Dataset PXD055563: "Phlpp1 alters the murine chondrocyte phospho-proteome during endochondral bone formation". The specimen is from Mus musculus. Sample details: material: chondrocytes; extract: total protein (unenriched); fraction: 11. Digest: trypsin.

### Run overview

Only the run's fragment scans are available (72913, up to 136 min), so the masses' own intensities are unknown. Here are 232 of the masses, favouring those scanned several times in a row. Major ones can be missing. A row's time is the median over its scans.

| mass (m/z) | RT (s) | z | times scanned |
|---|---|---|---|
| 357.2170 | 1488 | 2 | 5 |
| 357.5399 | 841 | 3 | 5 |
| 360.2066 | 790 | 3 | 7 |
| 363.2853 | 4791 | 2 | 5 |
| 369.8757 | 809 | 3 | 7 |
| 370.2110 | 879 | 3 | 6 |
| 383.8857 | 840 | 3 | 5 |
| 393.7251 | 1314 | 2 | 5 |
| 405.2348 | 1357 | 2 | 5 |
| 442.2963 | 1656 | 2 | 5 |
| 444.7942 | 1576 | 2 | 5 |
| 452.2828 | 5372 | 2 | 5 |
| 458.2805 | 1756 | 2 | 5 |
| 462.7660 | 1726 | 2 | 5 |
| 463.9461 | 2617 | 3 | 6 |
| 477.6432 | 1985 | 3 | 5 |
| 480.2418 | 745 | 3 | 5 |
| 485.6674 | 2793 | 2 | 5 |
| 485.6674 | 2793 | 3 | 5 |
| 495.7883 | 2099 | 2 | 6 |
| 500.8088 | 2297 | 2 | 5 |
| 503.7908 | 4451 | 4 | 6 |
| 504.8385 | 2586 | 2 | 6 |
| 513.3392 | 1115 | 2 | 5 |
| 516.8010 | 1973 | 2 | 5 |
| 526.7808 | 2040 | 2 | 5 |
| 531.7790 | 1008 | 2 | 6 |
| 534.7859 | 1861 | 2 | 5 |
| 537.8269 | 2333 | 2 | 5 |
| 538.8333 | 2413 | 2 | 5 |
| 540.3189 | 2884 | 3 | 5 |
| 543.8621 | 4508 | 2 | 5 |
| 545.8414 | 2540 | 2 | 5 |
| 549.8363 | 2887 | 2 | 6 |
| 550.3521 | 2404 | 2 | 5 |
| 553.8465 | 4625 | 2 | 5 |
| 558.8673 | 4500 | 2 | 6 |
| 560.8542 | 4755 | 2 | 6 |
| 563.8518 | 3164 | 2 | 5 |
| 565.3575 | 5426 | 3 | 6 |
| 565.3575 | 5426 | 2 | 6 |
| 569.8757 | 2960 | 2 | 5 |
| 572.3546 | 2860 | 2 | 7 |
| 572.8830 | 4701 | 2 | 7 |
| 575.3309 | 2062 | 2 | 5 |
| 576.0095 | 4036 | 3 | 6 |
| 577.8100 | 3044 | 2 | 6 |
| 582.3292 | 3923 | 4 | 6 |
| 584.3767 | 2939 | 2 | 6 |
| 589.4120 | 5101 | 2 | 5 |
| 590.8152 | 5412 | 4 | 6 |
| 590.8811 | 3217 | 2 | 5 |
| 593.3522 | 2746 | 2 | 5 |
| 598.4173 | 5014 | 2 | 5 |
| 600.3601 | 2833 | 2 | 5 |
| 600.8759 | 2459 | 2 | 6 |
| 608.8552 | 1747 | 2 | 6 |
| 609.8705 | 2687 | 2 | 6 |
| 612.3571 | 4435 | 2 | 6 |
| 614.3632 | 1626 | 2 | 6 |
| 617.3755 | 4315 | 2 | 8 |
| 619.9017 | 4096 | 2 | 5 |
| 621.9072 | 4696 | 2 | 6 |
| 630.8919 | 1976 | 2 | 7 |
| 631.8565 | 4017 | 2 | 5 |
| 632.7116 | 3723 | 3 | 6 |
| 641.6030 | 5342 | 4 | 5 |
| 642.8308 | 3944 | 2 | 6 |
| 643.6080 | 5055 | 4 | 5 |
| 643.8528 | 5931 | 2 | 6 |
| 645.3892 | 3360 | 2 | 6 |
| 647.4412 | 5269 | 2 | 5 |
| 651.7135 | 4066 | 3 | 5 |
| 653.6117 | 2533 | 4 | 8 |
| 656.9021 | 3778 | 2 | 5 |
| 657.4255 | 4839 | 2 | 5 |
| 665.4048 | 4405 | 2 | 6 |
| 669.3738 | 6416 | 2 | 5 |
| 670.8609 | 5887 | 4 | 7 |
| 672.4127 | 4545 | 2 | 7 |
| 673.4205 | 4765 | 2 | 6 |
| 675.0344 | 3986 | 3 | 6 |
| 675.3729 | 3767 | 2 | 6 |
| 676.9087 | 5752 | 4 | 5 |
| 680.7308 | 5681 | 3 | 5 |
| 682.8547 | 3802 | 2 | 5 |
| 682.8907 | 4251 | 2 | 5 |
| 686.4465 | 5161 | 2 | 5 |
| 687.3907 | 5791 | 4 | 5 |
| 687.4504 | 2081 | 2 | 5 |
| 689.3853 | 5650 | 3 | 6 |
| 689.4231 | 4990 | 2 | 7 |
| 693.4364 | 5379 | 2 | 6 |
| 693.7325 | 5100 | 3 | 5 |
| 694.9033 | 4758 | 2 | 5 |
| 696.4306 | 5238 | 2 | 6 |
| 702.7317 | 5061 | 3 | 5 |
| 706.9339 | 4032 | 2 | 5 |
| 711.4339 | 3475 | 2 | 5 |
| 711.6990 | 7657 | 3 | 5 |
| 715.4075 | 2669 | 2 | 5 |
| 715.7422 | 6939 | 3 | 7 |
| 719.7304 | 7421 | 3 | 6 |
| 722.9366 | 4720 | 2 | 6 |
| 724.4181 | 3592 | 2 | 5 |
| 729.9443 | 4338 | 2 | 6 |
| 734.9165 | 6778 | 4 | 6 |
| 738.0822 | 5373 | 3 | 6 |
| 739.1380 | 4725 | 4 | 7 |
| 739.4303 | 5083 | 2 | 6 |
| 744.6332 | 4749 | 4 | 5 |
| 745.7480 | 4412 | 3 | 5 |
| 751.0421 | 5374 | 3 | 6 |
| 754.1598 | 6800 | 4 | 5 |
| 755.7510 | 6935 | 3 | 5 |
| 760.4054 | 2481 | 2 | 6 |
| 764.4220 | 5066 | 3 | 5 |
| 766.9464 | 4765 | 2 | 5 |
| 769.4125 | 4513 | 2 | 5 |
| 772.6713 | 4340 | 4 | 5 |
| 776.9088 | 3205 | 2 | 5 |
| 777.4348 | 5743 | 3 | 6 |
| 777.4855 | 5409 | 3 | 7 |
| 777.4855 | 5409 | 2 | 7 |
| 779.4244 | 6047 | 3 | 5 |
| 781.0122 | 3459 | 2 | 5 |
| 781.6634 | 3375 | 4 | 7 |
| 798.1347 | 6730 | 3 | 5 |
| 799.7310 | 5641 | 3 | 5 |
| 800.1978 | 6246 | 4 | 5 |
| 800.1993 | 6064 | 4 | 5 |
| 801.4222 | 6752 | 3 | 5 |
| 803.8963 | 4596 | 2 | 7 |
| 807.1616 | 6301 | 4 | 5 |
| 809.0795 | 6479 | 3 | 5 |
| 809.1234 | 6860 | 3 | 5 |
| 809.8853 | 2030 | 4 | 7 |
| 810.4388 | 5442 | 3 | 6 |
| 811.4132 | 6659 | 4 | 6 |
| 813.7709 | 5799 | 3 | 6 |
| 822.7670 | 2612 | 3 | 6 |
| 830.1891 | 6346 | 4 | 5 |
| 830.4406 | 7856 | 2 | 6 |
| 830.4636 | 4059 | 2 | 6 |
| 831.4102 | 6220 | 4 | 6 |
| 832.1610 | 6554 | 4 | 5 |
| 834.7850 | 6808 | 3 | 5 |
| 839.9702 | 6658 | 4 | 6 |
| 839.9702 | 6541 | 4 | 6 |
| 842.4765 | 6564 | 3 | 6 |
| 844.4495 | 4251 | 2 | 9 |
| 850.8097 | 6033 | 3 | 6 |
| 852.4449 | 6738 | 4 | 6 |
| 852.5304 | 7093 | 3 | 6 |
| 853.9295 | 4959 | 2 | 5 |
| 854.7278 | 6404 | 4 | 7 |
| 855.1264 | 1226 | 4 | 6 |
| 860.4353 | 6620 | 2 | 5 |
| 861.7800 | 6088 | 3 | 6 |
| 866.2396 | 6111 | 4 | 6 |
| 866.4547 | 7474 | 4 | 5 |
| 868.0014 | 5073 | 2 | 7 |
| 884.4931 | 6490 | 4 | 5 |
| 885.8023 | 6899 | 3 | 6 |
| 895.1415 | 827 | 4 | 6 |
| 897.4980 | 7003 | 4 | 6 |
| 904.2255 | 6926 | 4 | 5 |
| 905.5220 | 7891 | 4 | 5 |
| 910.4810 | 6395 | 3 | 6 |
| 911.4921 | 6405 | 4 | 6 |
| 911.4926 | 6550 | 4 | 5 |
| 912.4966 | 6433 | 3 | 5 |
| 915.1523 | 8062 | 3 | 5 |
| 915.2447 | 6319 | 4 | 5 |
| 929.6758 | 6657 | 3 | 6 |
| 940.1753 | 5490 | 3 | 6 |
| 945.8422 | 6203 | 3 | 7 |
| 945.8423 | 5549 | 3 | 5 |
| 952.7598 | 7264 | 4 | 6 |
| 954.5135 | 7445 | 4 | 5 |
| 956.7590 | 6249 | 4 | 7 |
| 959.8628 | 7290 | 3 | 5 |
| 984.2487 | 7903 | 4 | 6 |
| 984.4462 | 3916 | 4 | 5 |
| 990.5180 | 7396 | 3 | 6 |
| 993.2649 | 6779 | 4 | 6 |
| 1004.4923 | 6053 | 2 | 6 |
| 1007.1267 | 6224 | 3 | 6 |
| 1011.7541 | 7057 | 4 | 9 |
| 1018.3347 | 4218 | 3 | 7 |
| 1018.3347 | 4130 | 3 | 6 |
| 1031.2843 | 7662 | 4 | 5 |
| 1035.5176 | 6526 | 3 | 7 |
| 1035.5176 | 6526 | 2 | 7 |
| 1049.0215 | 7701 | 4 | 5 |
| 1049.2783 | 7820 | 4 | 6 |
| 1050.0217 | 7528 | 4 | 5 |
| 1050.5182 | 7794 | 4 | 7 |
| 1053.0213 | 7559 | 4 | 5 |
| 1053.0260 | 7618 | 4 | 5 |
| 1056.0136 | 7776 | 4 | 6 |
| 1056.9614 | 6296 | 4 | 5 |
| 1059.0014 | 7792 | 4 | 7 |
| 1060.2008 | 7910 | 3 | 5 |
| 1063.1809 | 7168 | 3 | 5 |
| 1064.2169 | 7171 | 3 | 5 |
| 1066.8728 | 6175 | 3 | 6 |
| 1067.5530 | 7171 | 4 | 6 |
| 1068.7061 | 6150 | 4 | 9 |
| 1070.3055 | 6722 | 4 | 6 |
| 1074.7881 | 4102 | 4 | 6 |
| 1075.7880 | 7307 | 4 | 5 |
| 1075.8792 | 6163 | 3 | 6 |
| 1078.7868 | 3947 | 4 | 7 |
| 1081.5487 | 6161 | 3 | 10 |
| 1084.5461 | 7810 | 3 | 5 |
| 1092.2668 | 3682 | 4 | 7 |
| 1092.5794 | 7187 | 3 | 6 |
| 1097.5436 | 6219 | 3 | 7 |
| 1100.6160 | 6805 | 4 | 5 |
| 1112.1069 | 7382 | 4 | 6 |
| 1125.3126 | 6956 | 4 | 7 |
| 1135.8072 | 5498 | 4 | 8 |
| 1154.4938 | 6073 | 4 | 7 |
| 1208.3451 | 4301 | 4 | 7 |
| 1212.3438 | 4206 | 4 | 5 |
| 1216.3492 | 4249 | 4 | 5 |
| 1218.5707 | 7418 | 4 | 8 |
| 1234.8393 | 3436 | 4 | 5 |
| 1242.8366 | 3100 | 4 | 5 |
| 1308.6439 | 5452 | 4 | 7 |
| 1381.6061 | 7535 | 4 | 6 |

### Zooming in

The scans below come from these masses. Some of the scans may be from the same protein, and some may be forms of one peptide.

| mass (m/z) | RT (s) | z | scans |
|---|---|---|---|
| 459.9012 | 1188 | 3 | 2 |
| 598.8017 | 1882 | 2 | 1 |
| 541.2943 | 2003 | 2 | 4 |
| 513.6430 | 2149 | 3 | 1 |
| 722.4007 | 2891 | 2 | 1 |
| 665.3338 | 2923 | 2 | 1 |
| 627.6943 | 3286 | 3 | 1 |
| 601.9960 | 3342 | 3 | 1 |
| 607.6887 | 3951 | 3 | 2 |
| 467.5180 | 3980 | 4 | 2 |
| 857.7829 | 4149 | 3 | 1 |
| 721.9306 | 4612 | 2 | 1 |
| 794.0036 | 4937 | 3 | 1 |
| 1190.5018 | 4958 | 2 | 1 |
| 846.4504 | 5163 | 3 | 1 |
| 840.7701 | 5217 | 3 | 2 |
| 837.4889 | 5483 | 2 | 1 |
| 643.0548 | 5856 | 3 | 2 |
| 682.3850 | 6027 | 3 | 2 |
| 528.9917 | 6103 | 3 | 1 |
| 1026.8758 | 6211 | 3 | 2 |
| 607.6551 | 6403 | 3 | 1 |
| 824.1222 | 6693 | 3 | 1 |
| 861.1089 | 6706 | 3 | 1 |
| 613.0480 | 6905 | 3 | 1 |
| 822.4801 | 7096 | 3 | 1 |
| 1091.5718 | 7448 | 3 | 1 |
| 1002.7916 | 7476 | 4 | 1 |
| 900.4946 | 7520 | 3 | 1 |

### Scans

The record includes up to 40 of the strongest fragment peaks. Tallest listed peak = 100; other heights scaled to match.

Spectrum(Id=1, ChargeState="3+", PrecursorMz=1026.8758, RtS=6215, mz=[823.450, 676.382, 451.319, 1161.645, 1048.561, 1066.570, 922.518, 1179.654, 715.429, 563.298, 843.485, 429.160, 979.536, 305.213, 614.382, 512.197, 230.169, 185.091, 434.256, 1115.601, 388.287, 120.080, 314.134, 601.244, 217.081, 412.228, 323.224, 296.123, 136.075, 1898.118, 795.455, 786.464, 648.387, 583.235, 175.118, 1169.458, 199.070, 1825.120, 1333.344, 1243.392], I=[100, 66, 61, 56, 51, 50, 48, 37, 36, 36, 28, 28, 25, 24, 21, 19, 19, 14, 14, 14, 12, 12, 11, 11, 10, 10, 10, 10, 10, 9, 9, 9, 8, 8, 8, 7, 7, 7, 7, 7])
Best hit: [TMTpro]-EELFVGSLPSEDTALAGSQGATYK[TMTpro]
P(correct): 99%
Fragment ions: 451.319 [y1]; 614.382 [y2]; 715.429 [y3]; 786.464 [y4]; 843.485 [y5]; 1115.601 [y8]; 434.256 [b1]; 563.298 [b2]; 676.382 [b3]; 823.450 [b4]; 922.518 [b5]; 979.536 [b6]; 1066.570 [b7]; 1179.654 [b8]; 1048.561 [b7-H2O]; 1161.645 [b8-H2O]; 648.387 [a3]; 795.455 [a4]; 185.091 [int(PS)]; 199.070 [int(SE-H2O)]; 217.081 [int(SE)]; 296.123 [int(PSE-H2O)]; 314.134 [int(PSE)]; 429.160 [int(PSED)]; 601.244 [int(PSEDTA)]; 120.080 [imm. F]; 136.075 [imm. Y]; 305.213 [intact tag]

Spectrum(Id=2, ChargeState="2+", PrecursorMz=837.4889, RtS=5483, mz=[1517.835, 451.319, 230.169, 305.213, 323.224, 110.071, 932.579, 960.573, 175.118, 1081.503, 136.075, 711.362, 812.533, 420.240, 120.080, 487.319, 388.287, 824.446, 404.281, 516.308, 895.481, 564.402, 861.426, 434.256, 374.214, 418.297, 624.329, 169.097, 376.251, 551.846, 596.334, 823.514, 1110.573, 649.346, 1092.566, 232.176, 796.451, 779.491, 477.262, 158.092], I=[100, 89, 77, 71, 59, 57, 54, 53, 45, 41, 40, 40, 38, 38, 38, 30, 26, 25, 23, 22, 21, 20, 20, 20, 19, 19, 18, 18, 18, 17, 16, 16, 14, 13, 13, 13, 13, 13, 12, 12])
Best hit: [TMTpro]-DGFSLASQLK[TMTpro]
P(correct): 99%
Fragment ions: 451.319 [y1]; 564.402 [y2]; 779.491 [y4]; 420.240 [b1]; 477.262 [b2]; 624.329 [b3]; 711.362 [b4]; 824.446 [b5]; 895.481 [b6]; 1110.573 [b8]; 1092.566 [b8-H2O]; 596.334 [a3]; 796.451 [a5]; 120.080 [imm. F]; 305.213 [intact tag]

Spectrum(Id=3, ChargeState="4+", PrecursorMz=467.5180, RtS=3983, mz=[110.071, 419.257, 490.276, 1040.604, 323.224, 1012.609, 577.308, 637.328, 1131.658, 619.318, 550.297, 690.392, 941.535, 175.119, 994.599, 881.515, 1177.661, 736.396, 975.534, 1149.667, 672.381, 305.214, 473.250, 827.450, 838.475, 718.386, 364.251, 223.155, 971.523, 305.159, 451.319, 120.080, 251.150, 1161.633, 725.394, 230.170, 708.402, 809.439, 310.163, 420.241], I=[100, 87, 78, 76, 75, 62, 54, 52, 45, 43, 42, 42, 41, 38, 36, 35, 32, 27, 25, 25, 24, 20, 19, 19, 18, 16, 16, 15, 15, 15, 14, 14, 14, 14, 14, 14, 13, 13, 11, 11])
Best hit: unidentified

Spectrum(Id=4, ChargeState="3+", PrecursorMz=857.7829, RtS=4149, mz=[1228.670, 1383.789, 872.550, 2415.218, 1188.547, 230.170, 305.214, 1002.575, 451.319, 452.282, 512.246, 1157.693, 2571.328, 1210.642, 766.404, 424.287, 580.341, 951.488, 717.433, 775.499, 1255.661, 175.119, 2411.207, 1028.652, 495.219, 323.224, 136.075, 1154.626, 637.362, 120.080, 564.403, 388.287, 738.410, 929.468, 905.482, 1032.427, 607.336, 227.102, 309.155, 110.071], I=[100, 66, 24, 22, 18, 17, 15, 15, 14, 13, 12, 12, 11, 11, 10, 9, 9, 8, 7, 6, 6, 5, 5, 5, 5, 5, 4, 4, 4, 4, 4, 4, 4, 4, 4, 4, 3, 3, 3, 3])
Best hit: [TMTpro]-FQGEYGSDPEERPPNLK[TMTpro]
P(correct): 99%
Fragment ions: 451.319 [y1]; 564.403 [y2]; 775.499 [y4]; 872.550 [y5]; 1028.652 [y6]; 1157.693 [y7]; 1383.789 [y9]; 452.282 [b1]; 580.341 [b2]; 637.362 [b3]; 766.404 [b4]; 929.468 [b5]; 1188.547 [b8]; 424.287 [a1]; 738.410 [a4]; 2571.328 [precursor]; 227.102 [int(PE)]; 309.155 [int(PPN)]; 512.246 [int(PEER)]; 120.080 [imm. F]; 136.075 [imm. Y]; 305.214 [intact tag]

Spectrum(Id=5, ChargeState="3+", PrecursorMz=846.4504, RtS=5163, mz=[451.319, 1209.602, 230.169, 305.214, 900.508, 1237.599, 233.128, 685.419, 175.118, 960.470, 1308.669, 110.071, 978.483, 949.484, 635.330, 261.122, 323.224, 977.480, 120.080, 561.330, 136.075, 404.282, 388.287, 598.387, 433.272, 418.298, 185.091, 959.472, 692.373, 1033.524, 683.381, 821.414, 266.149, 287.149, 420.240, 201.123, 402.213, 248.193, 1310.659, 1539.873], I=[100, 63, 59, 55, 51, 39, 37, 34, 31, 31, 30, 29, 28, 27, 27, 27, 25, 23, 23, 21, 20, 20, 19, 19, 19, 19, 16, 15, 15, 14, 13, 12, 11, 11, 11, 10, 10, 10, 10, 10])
Best hit: FRPSFPASSPYVTTVGGTSFK[TMTpro]
P(correct): 90%
Fragment ions: 451.319 [y1]; 598.387 [y2]; 685.419 [y3]; 900.508 [y6]; 635.330 [b5]; 402.213 [b7²⁺]; 977.480 [b9]; 1237.599 [b11]; 287.149 [b2-NH3]; 959.472 [b9-H2O]; 949.484 [a9]; 1209.602 [a11]; 120.080 [imm. F]; 136.075 [imm. Y]; 305.214 [intact tag]; 978.483 [b9 13C]

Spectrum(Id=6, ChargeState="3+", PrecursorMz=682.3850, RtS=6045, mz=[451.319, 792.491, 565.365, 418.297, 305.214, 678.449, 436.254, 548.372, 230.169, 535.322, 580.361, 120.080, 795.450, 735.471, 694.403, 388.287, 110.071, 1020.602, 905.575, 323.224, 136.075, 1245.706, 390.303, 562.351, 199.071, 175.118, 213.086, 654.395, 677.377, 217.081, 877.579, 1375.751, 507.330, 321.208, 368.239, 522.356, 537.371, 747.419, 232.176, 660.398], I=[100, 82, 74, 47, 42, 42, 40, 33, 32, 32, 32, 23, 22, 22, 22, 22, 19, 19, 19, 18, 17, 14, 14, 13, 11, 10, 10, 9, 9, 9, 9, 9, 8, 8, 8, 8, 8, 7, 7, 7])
Best hit: [TMTpro]-LFIGGLN[Deamidated]TETNEK[TMTpro]
P(correct): 99%
Fragment ions: 451.319 [y1]; 580.361 [y2]; 694.403 [y3]; 795.450 [y4]; 418.297 [b1]; 565.365 [b2]; 678.449 [b3]; 735.471 [b4]; 792.491 [b5]; 905.575 [b6]; 1020.602 [b7]; 562.351 [y2-H2O]; 677.377 [y3-NH3]; 390.303 [a1]; 537.371 [a2]; 877.579 [a6]; 199.071 [int(N[Deamidated]T-H2O)]; 217.081 [int(N[Deamidated]T)]; 120.080 [imm. F]; 305.214 [intact tag]

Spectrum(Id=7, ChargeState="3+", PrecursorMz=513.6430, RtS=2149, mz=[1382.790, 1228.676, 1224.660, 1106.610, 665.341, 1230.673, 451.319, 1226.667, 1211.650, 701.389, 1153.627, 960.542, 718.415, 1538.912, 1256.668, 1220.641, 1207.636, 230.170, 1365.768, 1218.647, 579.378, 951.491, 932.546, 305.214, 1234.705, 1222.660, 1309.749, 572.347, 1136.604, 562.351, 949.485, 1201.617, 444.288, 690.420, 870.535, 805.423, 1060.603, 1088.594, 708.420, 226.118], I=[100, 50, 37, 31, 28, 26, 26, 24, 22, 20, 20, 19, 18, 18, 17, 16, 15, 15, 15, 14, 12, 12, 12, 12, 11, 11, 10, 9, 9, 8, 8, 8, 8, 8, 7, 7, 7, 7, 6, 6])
Best hit: [TMTpro]-RQEIEQK[TMTpro]
P(correct): 99%
Fragment ions: 451.319 [y1]; 579.378 [y2]; 708.420 [y3]; 718.415 [b3]; 960.542 [b5]; 1088.594 [b6]; 562.351 [y2-NH3]; 1060.603 [y6-H2O]; 572.347 [b2-NH3]; 701.389 [b3-NH3]; 690.420 [a3]; 932.546 [a5]; 1538.912 [precursor]; 305.214 [intact tag]

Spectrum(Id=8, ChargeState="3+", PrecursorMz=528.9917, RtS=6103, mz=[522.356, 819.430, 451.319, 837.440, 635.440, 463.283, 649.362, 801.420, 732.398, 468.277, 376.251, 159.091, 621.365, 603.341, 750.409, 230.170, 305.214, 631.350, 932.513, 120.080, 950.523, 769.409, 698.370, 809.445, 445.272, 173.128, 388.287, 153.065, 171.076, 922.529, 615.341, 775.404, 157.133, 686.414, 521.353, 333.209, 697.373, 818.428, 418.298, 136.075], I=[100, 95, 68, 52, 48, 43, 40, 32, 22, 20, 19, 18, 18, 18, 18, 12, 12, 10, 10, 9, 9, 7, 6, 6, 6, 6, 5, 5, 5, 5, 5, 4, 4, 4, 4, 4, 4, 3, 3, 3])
Best hit: [TMTpro]-ASWTSILAK[TMTpro]
P(correct): 99%
Fragment ions: 451.319 [y1]; 522.356 [y2]; 635.440 [y3]; 376.251 [b1]; 463.283 [b2]; 649.362 [b3]; 750.409 [b4]; 837.440 [b5]; 950.523 [b6]; 445.272 [b2-H2O]; 631.350 [b3-H2O]; 732.398 [b4-H2O]; 819.430 [b5-H2O]; 932.513 [b6-H2O]; 621.365 [a3]; 809.445 [a5]; 922.529 [a6]; 159.091 [imm. W]; 305.214 [intact tag]

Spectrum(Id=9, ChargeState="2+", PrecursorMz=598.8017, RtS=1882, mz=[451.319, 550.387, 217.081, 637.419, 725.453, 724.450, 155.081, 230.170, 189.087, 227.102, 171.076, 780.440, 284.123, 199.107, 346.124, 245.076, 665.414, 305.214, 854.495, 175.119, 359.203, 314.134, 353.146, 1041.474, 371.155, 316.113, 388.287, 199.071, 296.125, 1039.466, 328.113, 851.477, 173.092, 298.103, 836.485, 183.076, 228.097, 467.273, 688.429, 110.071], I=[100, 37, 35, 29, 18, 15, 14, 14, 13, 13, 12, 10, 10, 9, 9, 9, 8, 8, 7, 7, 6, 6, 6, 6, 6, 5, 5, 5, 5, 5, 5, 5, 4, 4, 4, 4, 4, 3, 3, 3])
Best hit: TDEADDVK[TMTpro]
P(correct): 99%
Fragment ions: 451.319 [y1]; 550.387 [y2]; 665.414 [y3]; 780.440 [y4]; 851.477 [y5]; 217.081 [b2]; 346.124 [b3]; 199.071 [b2-H2O]; 328.113 [b3-H2O]; 189.087 [a2]; 245.076 [int(DE)]; 298.103 [int(DEA-H2O)]; 316.113 [int(DEA)]; 305.214 [intact tag]

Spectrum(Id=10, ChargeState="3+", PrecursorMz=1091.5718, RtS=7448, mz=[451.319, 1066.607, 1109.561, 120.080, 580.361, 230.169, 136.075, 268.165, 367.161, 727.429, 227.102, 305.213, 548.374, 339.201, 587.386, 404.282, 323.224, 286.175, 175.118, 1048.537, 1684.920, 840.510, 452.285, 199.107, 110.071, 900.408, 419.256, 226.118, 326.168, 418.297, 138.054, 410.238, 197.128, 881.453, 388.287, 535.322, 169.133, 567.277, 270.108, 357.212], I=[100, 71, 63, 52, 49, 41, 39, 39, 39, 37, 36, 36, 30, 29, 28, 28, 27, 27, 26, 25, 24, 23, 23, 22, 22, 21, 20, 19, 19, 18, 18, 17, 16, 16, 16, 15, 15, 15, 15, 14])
Best hit: [TMTpro]-VSSSSELDLPPGDPC[Carbamidomethyl]EAGLLQLDVSLLR as its M+1 isotope
P(correct): 60%
Fragment ions: 175.118 [y1]; 587.386 [y5]; 404.282 [b1]; 881.453 [b6]; 1109.561 [b8]; 305.213 [intact tag]

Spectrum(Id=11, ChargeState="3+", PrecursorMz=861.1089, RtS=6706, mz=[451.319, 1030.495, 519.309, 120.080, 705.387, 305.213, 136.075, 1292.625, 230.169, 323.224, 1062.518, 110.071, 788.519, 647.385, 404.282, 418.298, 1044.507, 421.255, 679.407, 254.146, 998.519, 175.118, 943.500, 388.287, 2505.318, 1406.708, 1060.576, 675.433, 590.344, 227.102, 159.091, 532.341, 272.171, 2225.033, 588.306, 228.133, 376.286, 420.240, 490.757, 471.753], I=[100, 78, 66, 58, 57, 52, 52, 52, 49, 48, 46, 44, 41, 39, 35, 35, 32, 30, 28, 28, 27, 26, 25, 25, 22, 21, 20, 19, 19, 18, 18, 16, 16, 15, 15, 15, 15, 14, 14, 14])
Best hit: [TMTpro]-DAVM[Oxidation]SHTLIYVPSYFDFVR as its M+1 isotope
P(correct): 80%
Close rivals: [TMTpro]-DAVMSH[Oxidation]TLIYVPSYFDFVR as its M+1 isotope, 5%
Localization is not certain.
Fragment ions (top candidate): 175.118 [y1]; 421.255 [y3]; 1030.495 [y8]; 1292.625 [y10]; 420.240 [b1]; 590.344 [b3]; 1062.518 [b7]; 588.306 [b8²⁺]; 998.519 [b7-CH4SO]; 1044.507 [b7-H2O]; 110.071 [imm. H]; 120.080 [imm. F]; 136.075 [imm. Y]; 305.213 [intact tag]

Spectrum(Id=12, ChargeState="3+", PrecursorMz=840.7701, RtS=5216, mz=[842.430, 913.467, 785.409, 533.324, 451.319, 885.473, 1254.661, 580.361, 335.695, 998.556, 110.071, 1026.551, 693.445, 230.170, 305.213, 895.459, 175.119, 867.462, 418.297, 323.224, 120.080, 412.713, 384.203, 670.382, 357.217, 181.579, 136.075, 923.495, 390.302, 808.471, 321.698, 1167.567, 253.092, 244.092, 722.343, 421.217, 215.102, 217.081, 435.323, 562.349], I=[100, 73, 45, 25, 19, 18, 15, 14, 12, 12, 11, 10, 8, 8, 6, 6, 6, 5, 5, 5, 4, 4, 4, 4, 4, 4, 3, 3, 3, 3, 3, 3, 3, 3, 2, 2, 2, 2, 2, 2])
Best hit: [TMTpro]-LDHDGAILDVDEDDIEK[TMTpro]
P(correct): 99%
Fragment ions: 451.319 [y1]; 580.361 [y2]; 693.445 [y3]; 808.471 [y4]; 923.495 [y5]; 1167.567 [y7]; 418.297 [b1]; 533.324 [b2]; 670.382 [b3]; 335.695 [b3²⁺]; 785.409 [b4]; 842.430 [b5]; 913.467 [b6]; 1026.551 [b7]; 1254.661 [b9]; 562.349 [y2-H2O]; 384.203 [b4-H2O²⁺]; 412.713 [b5-H2O²⁺]; 895.459 [b6-H2O]; 390.302 [a1]; 885.473 [a6]; 998.556 [a7]; 215.102 [int(DV)]; 244.092 [int(DGA)]; 253.092 [int(DH)]; 110.071 [imm. H]; 305.213 [intact tag]

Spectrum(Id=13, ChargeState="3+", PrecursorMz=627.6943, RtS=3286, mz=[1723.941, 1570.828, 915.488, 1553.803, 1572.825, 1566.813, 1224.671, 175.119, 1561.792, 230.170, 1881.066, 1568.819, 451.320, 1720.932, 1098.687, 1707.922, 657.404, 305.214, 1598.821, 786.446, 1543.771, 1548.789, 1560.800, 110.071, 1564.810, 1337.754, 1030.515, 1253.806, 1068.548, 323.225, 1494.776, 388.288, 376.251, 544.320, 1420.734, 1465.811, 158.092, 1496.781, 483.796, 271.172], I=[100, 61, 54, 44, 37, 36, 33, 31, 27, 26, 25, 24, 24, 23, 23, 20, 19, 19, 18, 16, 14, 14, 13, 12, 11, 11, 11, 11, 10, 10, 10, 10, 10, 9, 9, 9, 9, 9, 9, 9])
Best hit: [TMTpro]-NK[TMTpro]DEEIQQLR
P(correct): 99%
Fragment ions: 175.119 [y1]; 544.320 [y4]; 657.404 [y5]; 786.446 [y6]; 915.488 [y7]; 1030.515 [y8]; 483.796 [b3²⁺]; 1224.671 [b5]; 1337.754 [b6]; 1465.811 [b7]; 158.092 [y1-NH3]; 1881.066 [precursor]; 305.214 [intact tag]

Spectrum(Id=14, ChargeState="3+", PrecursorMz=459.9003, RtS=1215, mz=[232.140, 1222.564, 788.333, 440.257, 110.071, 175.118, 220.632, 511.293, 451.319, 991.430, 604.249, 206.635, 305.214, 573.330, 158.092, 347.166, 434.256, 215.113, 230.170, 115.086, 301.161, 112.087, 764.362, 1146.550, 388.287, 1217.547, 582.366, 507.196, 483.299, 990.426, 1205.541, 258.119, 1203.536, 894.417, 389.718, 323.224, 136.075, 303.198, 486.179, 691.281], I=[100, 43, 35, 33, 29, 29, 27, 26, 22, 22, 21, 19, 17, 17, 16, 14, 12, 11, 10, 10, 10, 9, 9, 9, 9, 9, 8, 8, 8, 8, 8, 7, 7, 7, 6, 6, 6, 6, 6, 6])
Best hit: [TMTpro]-ERPSPC[Carbamidomethyl]N[Deamidated]GR
P(correct): 99%
Fragment ions: 175.118 [y1]; 232.140 [y2]; 347.166 [y3]; 507.196 [y4]; 604.249 [y5]; 691.281 [y6]; 788.333 [y7]; 434.256 [b1]; 1146.550 [b7]; 158.092 [y1-NH3]; 215.113 [y2-NH3]; 573.330 [b2-NH3]; 112.087 [imm. R-NH3]; 305.214 [intact tag]

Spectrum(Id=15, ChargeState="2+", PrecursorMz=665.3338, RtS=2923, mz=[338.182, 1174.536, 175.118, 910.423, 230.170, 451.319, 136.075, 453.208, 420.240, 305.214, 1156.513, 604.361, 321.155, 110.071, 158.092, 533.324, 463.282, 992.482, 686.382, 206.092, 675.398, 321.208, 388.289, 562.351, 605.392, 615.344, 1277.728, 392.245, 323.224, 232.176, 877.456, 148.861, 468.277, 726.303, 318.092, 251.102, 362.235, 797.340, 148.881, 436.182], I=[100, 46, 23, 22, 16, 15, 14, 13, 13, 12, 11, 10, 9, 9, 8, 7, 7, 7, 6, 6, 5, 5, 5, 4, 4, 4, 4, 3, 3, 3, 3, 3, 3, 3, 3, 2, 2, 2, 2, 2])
Best hit: [TMTpro]-DLAASDDYR
P(correct): 99%
Fragment ions: 175.118 [y1]; 338.182 [y2]; 453.208 [y3]; 726.303 [y6]; 797.340 [y7]; 910.423 [y8]; 420.240 [b1]; 533.324 [b2]; 604.361 [b3]; 675.398 [b4]; 877.456 [b6]; 992.482 [b7]; 158.092 [y1-NH3]; 321.155 [y2-NH3]; 436.182 [y3-NH3]; 392.245 [a1]; 318.092 [int(SDD)]; 136.075 [imm. Y]; 305.214 [intact tag]

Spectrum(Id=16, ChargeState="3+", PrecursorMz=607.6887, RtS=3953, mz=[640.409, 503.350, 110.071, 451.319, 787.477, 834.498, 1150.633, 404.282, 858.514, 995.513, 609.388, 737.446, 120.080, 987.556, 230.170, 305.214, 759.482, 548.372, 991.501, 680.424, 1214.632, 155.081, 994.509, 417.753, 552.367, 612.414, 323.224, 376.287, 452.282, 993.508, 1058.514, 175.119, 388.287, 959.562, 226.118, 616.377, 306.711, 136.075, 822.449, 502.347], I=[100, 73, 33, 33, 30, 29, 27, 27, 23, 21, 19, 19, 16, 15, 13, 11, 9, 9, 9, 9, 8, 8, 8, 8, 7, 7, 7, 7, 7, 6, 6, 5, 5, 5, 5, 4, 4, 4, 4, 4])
Best hit: [TMTpro]-VVHFAEPGAGTK[TMTpro]
P(correct): 99%
Fragment ions: 451.319 [y1]; 552.367 [y2]; 609.388 [y3]; 680.424 [y4]; 737.446 [y5]; 834.498 [y6]; 417.753 [y6²⁺]; 404.282 [b1]; 503.350 [b2]; 640.409 [b3]; 787.477 [b4]; 858.514 [b5]; 987.556 [b6]; 376.287 [a1]; 612.414 [a3]; 759.482 [a4]; 959.562 [a6]; 155.081 [int(PG)]; 226.118 [int(PGA)]; 110.071 [imm. H]; 120.080 [imm. F]; 305.214 [intact tag]

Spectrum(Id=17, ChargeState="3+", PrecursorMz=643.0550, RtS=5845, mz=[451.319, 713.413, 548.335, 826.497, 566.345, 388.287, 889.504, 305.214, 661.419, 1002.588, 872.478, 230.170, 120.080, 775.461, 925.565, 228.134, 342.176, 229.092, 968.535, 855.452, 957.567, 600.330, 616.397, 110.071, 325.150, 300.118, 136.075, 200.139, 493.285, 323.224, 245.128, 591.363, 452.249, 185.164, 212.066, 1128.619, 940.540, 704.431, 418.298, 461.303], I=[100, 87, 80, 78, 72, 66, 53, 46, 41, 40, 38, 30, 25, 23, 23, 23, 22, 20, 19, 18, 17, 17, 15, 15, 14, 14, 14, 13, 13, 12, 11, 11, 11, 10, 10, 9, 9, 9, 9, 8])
Best hit: DK[TMTpro]LNNLVLFDK[TMTpro]
P(correct): 99%
Fragment ions: 451.319 [y1]; 566.345 [y2]; 713.413 [y3]; 826.497 [y4]; 925.565 [y5]; 548.335 [b2]; 661.419 [b3]; 775.461 [b4]; 889.504 [b5]; 1002.588 [b6]; 872.478 [b5-NH3]; 493.285 [b6-NH3²⁺]; 200.139 [int(LN-CO)]; 228.134 [int(LN)]; 229.092 [int(NN)]; 342.176 [int(LNN)]; 120.080 [imm. F]; 305.214 [intact tag]

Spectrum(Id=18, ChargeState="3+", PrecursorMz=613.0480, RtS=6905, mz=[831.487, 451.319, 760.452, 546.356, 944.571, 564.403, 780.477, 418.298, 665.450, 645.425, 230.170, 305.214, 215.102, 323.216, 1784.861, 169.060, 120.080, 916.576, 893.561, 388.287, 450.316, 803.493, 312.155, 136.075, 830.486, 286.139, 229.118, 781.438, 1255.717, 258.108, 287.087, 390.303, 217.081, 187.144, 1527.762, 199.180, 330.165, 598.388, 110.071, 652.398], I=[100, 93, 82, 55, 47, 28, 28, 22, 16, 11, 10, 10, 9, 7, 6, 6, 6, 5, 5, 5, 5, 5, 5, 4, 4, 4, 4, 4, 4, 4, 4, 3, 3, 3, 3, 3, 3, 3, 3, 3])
Best hit: [TMTpro]-LQVDALIDTIK[TMTpro]
P(correct): 99%
Fragment ions: 451.319 [y1]; 564.403 [y2]; 665.450 [y3]; 780.477 [y4]; 893.561 [y5]; 418.298 [b1]; 546.356 [b2]; 645.425 [b3]; 760.452 [b4]; 831.487 [b5]; 944.571 [b6]; 1255.717 [b9-H2O]; 390.303 [a1]; 803.493 [a5]; 916.576 [a6]; 215.102 [int(VD)]; 217.081 [int(DT)]; 229.118 [int(ID)]; 286.139 [int(VDA)]; 312.155 [int(IDT-H2O)]; 330.165 [int(IDT)]; 305.214 [intact tag]

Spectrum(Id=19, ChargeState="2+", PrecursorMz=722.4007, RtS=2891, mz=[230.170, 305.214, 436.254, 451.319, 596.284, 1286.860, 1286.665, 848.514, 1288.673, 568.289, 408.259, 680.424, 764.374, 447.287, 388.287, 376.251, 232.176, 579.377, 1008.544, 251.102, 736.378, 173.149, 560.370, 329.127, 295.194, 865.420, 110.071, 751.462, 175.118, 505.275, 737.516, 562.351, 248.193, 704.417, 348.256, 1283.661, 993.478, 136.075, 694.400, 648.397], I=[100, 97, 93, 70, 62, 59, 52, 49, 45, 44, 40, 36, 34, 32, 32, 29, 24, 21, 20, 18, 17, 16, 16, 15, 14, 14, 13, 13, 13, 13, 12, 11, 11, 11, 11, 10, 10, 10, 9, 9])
Best hit: [TMTpro]-MC[Carbamidomethyl]PATQK[TMTpro]
P(correct): 99%
Fragment ions: 451.319 [y1]; 579.377 [y2]; 680.424 [y3]; 751.462 [y4]; 848.514 [y5]; 1008.544 [y6]; 436.254 [b1]; 596.284 [b2]; 764.374 [b4]; 865.420 [b5]; 993.478 [b6]; 562.351 [y2-NH3]; 408.259 [a1]; 568.289 [a2]; 736.378 [a4]; 329.127 [int(C[Carbamidomethyl]PA)]; 305.214 [intact tag]

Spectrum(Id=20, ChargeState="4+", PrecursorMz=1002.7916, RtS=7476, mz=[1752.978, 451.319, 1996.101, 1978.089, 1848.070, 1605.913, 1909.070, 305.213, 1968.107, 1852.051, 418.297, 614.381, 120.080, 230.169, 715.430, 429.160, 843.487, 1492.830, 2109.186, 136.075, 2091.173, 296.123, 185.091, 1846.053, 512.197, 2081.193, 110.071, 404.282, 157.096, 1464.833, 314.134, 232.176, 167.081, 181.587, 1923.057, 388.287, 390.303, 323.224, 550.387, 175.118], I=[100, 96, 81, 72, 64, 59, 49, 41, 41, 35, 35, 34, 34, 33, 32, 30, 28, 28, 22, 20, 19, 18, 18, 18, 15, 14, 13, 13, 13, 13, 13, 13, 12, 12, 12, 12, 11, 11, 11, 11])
Against scan 1, this peptide measures about 929.53 Da heavier. Recurring here: scan 1's y1, y2, y3 and y5. Shifted by that mass: that scan's b2 to 1492.830 (b10 here), b3 to 1605.913 (b11 here), b4 to 1752.978 (b12 here), b5 to 1852.051 (b13 here), b6 to 1909.070 (b14 here).
Best hit: [TMTpro]-LFGTLLEREELFVGSLPSEDTALAGSQGATYK[TMTpro]
P(correct): 90%
Fragment ions: 451.319 [y1]; 614.381 [y2]; 715.430 [y3]; 843.487 [y5]; 418.297 [b1]; 1492.830 [b10]; 1605.913 [b11]; 1752.978 [b12]; 1852.051 [b13]; 1909.070 [b14]; 1996.101 [b15]; 2109.186 [b16]; 1978.089 [b15-H2O]; 2091.173 [b16-H2O]; 390.303 [a1]; 1464.833 [a10]; 1968.107 [a15]; 2081.193 [a16]; 157.096 [int(VG)]; 167.081 [int(PS-H2O)]; 185.091 [int(PS)]; 296.123 [int(PSE-H2O)]; 314.134 [int(PSE)]; 429.160 [int(PSED)]; 120.080 [imm. F]; 136.075 [imm. Y]; 305.213 [intact tag]

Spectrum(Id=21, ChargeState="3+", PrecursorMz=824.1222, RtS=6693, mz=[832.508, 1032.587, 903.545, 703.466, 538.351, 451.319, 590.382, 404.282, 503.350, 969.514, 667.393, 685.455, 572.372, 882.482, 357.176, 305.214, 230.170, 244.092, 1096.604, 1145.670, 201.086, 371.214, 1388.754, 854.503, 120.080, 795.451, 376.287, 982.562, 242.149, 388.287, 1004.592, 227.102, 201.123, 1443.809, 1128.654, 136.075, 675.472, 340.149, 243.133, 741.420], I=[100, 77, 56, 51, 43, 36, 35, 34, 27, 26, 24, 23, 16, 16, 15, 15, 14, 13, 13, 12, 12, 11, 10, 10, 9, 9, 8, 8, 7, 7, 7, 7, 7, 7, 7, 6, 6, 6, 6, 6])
Best hit: [TMTpro]-VVSLEAELQDISSQESK[TMTpro]
P(correct): 99%
Fragment ions: 451.319 [y1]; 538.351 [y2]; 667.393 [y3]; 795.451 [y4]; 882.482 [y5]; 969.514 [y6]; 404.282 [b1]; 503.350 [b2]; 590.382 [b3]; 703.466 [b4]; 832.508 [b5]; 903.545 [b6]; 1032.587 [b7]; 1145.670 [b8]; 1388.754 [b10]; 572.372 [b3-H2O]; 685.455 [b4-H2O]; 376.287 [a1]; 675.472 [a4]; 1004.592 [a7]; 201.086 [int(EA)]; 201.123 [int(SL)]; 242.149 [int(LQ)]; 243.133 [int(LE)]; 244.092 [int(QD)]; 357.176 [int(LQD)]; 305.214 [intact tag]

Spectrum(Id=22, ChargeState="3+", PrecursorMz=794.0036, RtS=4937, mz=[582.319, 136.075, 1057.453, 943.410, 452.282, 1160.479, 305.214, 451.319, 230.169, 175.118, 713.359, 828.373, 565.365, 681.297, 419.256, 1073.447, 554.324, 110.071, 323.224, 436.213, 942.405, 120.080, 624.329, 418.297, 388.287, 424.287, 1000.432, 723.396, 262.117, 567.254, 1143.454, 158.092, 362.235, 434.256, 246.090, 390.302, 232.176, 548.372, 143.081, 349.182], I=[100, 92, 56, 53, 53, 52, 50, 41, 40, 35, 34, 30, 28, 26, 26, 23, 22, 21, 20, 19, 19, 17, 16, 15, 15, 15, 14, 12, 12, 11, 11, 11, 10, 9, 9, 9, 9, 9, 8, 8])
Best hit: [TMTpro]-GGYMDDGGYSMNFNMSSSR
P(correct): 99%
Fragment ions: 175.118 [y1]; 349.182 [y3]; 436.213 [y4]; 567.254 [y5]; 681.297 [y6]; 942.405 [y8]; 1073.447 [y9]; 1160.479 [y10]; 362.235 [b1]; 419.256 [b2]; 582.319 [b3]; 713.359 [b4]; 943.410 [b6]; 1000.432 [b7]; 1057.453 [b8]; 158.092 [y1-NH3]; 1143.454 [y10-NH3]; 554.324 [a3]; 246.090 [int(MN)]; 262.117 [int(NF)]; 120.080 [imm. F]; 136.075 [imm. Y]; 305.214 [intact tag]

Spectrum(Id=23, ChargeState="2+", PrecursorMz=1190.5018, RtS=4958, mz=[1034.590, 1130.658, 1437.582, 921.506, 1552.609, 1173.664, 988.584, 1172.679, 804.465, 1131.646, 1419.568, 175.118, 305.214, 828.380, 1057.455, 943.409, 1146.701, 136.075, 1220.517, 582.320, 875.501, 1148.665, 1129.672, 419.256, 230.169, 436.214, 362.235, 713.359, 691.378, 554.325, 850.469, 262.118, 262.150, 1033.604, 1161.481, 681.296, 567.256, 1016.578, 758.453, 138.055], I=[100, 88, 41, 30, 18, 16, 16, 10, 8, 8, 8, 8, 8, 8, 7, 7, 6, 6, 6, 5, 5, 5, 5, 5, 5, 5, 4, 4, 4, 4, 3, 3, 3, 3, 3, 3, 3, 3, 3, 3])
The same neutral mass as scan 22, at another charge and at about the same time. Recurring here: scan 22's b3, b4, b6, b8, y1, y4, y5 and y6.
Best hit: [TMTpro]-GGYMDDGGYSMNFNMSSSR
P(correct): 99%
Fragment ions: 175.118 [y1]; 262.150 [y2]; 436.214 [y4]; 567.256 [y5]; 681.296 [y6]; 1437.582 [y13]; 362.235 [b1]; 419.256 [b2]; 582.320 [b3]; 713.359 [b4]; 828.380 [b5]; 943.409 [b6]; 1057.455 [b8]; 1220.517 [b9]; 1419.568 [y13-H2O]; 554.325 [a3]; 136.075 [imm. Y]; 305.214 [intact tag]

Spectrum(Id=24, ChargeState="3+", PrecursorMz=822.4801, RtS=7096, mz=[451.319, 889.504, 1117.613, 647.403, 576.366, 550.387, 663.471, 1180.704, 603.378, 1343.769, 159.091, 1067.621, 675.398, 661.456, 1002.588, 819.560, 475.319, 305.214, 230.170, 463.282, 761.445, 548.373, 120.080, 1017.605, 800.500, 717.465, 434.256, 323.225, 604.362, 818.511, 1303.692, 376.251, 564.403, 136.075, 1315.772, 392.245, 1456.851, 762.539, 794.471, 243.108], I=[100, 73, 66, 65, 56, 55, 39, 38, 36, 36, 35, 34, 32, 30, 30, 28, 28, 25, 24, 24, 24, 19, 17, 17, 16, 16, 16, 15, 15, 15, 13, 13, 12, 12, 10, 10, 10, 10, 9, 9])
Best hit: [TMTpro]-SALANQIDWTEIGVIVK[TMTpro]
P(correct): 99%
Fragment ions: 451.319 [y1]; 550.387 [y2]; 663.471 [y3]; 762.539 [y4]; 819.560 [y5]; 392.245 [b1]; 463.282 [b2]; 576.366 [b3]; 647.403 [b4]; 761.445 [b5]; 889.504 [b6]; 1002.588 [b7]; 1117.613 [b8]; 1303.692 [b9]; 548.373 [a3]; 243.108 [int(NQ)]; 159.091 [imm. W]; 305.214 [intact tag]

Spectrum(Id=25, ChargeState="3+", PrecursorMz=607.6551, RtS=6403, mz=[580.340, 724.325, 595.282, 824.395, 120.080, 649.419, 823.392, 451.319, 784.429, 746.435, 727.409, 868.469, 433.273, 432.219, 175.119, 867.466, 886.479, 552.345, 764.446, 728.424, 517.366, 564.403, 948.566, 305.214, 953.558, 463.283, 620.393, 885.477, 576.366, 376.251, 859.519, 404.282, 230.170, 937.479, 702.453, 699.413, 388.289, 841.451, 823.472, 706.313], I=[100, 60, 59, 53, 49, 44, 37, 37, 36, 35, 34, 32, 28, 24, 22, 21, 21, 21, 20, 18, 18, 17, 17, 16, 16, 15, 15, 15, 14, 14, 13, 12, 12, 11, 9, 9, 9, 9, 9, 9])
Best hit: [TMTpro]-AGFFGTIVEYGAER
P(correct): 99%
Fragment ions: 175.119 [y1]; 432.219 [y4]; 595.282 [y5]; 724.325 [y6]; 823.392 [y7]; 376.251 [b1]; 433.273 [b2]; 580.340 [b3]; 727.409 [b4]; 784.429 [b5]; 885.477 [b6]; 706.313 [y6-H2O]; 867.466 [b6-H2O]; 552.345 [a3]; 699.413 [a4]; 120.080 [imm. F]; 305.214 [intact tag]

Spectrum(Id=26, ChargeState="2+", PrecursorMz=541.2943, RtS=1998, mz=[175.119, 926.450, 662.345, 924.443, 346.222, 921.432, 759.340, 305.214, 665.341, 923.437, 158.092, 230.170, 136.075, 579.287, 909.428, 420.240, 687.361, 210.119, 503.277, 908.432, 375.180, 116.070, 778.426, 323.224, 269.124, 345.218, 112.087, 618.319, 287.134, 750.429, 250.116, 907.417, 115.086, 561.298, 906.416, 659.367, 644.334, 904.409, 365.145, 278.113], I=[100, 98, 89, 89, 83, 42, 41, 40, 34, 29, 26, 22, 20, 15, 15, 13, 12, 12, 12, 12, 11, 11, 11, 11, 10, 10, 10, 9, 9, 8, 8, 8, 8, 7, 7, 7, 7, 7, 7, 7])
Best hit: [TMTpro]-DTSGLER
P(correct): 99%
Fragment ions: 175.119 [y1]; 561.298 [y5]; 662.345 [y6]; 420.240 [b1]; 665.341 [b4]; 778.426 [b5]; 158.092 [y1-NH3]; 287.134 [y2-NH3]; 644.334 [y6-H2O]; 503.277 [b2-H2O]; 750.429 [a5]; 112.087 [imm. R-NH3]; 305.214 [intact tag]

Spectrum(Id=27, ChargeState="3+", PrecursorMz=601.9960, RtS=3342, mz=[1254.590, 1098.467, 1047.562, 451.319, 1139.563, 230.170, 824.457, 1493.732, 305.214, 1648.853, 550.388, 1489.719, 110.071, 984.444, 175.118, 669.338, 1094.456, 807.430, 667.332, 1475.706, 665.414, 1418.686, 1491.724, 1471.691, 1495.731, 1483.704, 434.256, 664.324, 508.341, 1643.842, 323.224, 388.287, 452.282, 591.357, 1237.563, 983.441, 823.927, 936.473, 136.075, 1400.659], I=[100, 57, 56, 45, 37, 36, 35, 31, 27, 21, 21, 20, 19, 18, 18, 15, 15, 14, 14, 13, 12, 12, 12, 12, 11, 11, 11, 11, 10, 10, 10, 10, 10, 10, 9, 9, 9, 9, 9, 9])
Relative to scan 9, the neutral mass is about 607.38 Da heavier. Recurring here: scan 9's y1, y2 and y3. Shifted by that mass: that scan's b2 to 824.457 (b4 here).
Best hit: [TMTpro]-FRTDEADDVK[TMTpro]
P(correct): 99%
Fragment ions: 451.319 [y1]; 550.388 [y2]; 665.414 [y3]; 452.282 [b1]; 824.457 [b4]; 1139.563 [b7]; 1254.590 [b8]; 591.357 [b2-NH3]; 807.430 [b4-NH3]; 936.473 [b5-NH3]; 1237.563 [b8-NH3]; 305.214 [intact tag]

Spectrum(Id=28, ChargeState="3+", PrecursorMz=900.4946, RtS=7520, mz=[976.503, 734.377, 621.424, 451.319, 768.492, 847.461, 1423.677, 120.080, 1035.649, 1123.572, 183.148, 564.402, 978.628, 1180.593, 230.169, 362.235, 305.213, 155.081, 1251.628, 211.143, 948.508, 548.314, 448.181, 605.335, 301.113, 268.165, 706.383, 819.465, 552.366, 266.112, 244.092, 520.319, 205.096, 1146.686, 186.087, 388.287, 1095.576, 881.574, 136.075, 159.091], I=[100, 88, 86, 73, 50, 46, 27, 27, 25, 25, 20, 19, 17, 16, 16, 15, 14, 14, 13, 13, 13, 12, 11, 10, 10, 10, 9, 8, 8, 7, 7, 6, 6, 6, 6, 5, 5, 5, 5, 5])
Best hit: [TMTpro]-GWGELEFGAGDLQGPLFGLK[TMTpro]
P(correct): 99%
Fragment ions: 451.319 [y1]; 564.402 [y2]; 621.424 [y3]; 768.492 [y4]; 881.574 [y5]; 978.628 [y6]; 1035.649 [y7]; 362.235 [b1]; 548.314 [b2]; 605.335 [b3]; 734.377 [b4]; 847.461 [b5]; 976.503 [b6]; 1123.572 [b7]; 1180.593 [b8]; 1251.628 [b9]; 1423.677 [b11]; 1146.686 [y8-NH3]; 520.319 [a2]; 706.383 [a4]; 819.465 [a5]; 948.508 [a6]; 1095.576 [a7]; 155.081 [int(GP)]; 183.148 [int(PL-CO)]; 186.087 [int(QG)]; 205.096 [int(FG)]; 211.143 [int(PL)]; 244.092 [int(AGD)]; 268.165 [int(GPL)]; 301.113 [int(GAGD)]; 120.080 [imm. F]; 159.091 [imm. W]; 305.213 [intact tag]

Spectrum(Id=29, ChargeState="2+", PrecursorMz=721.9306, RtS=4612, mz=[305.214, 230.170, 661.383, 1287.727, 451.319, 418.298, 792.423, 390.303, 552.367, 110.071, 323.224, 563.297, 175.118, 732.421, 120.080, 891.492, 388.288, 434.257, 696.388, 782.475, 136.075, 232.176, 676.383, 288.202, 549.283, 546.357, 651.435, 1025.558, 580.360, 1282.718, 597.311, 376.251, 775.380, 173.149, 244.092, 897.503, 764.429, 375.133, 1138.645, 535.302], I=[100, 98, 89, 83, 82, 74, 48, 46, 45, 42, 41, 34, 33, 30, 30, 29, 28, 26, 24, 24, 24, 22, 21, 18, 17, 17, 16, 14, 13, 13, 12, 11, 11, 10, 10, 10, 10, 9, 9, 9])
Best hit: [TMTpro]-LQDMVTK[TMTpro]
P(correct): 99%
Fragment ions: 451.319 [y1]; 552.367 [y2]; 651.435 [y3]; 782.475 [y4]; 897.503 [y5]; 1025.558 [y6]; 418.298 [b1]; 546.357 [b2]; 661.383 [b3]; 792.423 [b4]; 891.492 [b5]; 390.303 [a1]; 764.429 [a4]; 375.133 [int(QDM)]; 305.214 [intact tag]

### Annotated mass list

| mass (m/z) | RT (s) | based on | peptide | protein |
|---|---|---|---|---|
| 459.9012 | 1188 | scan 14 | [TMTpro]-ERPSPC[Carbamidomethyl]N[Deamidated]GR | Dcaf1 |
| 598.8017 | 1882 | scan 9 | TDEADDVK[TMTpro] | Nemf |
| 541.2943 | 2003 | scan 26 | [TMTpro]-DTSGLER | Pnn |
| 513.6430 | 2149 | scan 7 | [TMTpro]-RQEIEQK[TMTpro] | Pnn |
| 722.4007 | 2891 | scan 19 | [TMTpro]-MC[Carbamidomethyl]PATQK[TMTpro] | Pnn |
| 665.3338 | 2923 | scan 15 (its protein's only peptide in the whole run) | [TMTpro]-DLAASDDYR | Dnttip1 (rests on one peptide) |
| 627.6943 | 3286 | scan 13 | [TMTpro]-NK[TMTpro]DEEIQQLR | Myo18a |
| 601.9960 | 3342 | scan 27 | [TMTpro]-FRTDEADDVK[TMTpro] | Nemf |
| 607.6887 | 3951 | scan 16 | [TMTpro]-VVHFAEPGAGTK[TMTpro] | Myo18a |
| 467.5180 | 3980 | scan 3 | no label | - |
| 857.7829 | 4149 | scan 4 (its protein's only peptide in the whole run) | [TMTpro]-FQGEYGSDPEERPPNLK[TMTpro] | Utp25 (rests on one peptide) |
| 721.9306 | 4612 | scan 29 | [TMTpro]-LQDMVTK[TMTpro] | Myo18a (or a close relative) |
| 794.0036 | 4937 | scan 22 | [TMTpro]-GGYMDDGGYSMNFNMSSSR | Rbmxl1 |
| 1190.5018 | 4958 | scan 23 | [TMTpro]-GGYMDDGGYSMNFNMSSSR | Rbmxl1 |
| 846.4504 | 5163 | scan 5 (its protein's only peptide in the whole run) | FRPSFPASSPYVTTVGGTSFK[TMTpro] | Tpp1 (rests on one peptide) |
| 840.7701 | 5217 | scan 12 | [TMTpro]-LDHDGAILDVDEDDIEK[TMTpro] | Myo18a |
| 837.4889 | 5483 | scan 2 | [TMTpro]-DGFSLASQLK[TMTpro] | Myo18a |
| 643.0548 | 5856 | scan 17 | DK[TMTpro]LNNLVLFDK[TMTpro] | Rps25 |
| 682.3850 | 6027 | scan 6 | [TMTpro]-LFIGGLN[Deamidated]TETNEK[TMTpro] | Rbmxl1 (or a close relative) |
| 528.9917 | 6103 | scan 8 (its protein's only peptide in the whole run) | [TMTpro]-ASWTSILAK[TMTpro] | Tbc1d13 (rests on one peptide) |
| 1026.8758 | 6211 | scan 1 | [TMTpro]-EELFVGSLPSEDTALAGSQGATYK[TMTpro] | Noc4l |
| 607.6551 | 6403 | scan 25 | [TMTpro]-AGFFGTIVEYGAER | Dnajc11 |
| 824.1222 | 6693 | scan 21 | [TMTpro]-VVSLEAELQDISSQESK[TMTpro] | Myo18a |
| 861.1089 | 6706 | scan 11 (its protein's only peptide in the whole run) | [TMTpro]-DAVM[Oxidation]SHTLIYVPSYFDFVR as its M+1 isotope (site uncertain) | Utp25 (rests on one peptide) |
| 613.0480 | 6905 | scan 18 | [TMTpro]-LQVDALIDTIK[TMTpro] | Myo18a |
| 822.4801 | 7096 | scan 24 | [TMTpro]-SALANQIDWTEIGVIVK[TMTpro] | Nemf |
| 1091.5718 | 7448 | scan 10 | [TMTpro]-VSSSSELDLPPGDPC[Carbamidomethyl]EAGLLQLDVSLLR as its M+1 isotope (uncertain) | Myo18a, if the peptide is right |
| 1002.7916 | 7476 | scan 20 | [TMTpro]-LFGTLLEREELFVGSLPSEDTALAGSQGATYK[TMTpro] | Noc4l |
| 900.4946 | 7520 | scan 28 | [TMTpro]-GWGELEFGAGDLQGPLFGLK[TMTpro] | Dnajc11 |

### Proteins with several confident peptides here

- Scans 1 and 20: 2 peptides of Nucleolar complex protein 4 homolog (Noc4l, Q8BHY2). These scans cover residues 56-87 of its 516 residues.
- Scans 2, 12, 13, 16, 18, 21 and 29: 7 peptides of Unconventional myosin-XVIIIa (Myo18a, Q9JMH9). These scans cover residues 253-264, 358-367, 382-398, 1023-1033, 1254-1263, 1512-1528 and 1948-1954 of its 2050 residues. 1 of the peptides could also come from a close relative. Scan 10 may belong here too.
- Scans 4 and 11: 2 peptides of U3 small nucleolar RNA-associated protein 25 homolog (Utp25, Q8BTT6). These scans cover residues 408-424 and 624-642 of its 772 residues.
- Scans 6, 22 and 23: 2 peptides of RNA binding motif protein, X-linked-like-1 (Rbmxl1, Q91VM5). These scans cover residues 10-22 and 123-141 of its 388 residues. 1 of the peptides could also come from a close relative.
- Scans 7, 19 and 26: 3 peptides of Pinin (Pnn, O35691). These scans cover residues 169-175, 247-253 and 664-670 of its 725 residues.
- Scans 9, 24 and 27: 3 peptides of Ribosome quality control complex subunit NEMF (Nemf, Q8CCP0). These scans cover residues 137-146 and 367-383 of its 1064 residues.
- Scans 25 and 28: 2 peptides of DnaJ homolog subfamily C member 11 (Dnajc11, Q5U458). These scans cover residues 207-226 and 328-341 of its 559 residues.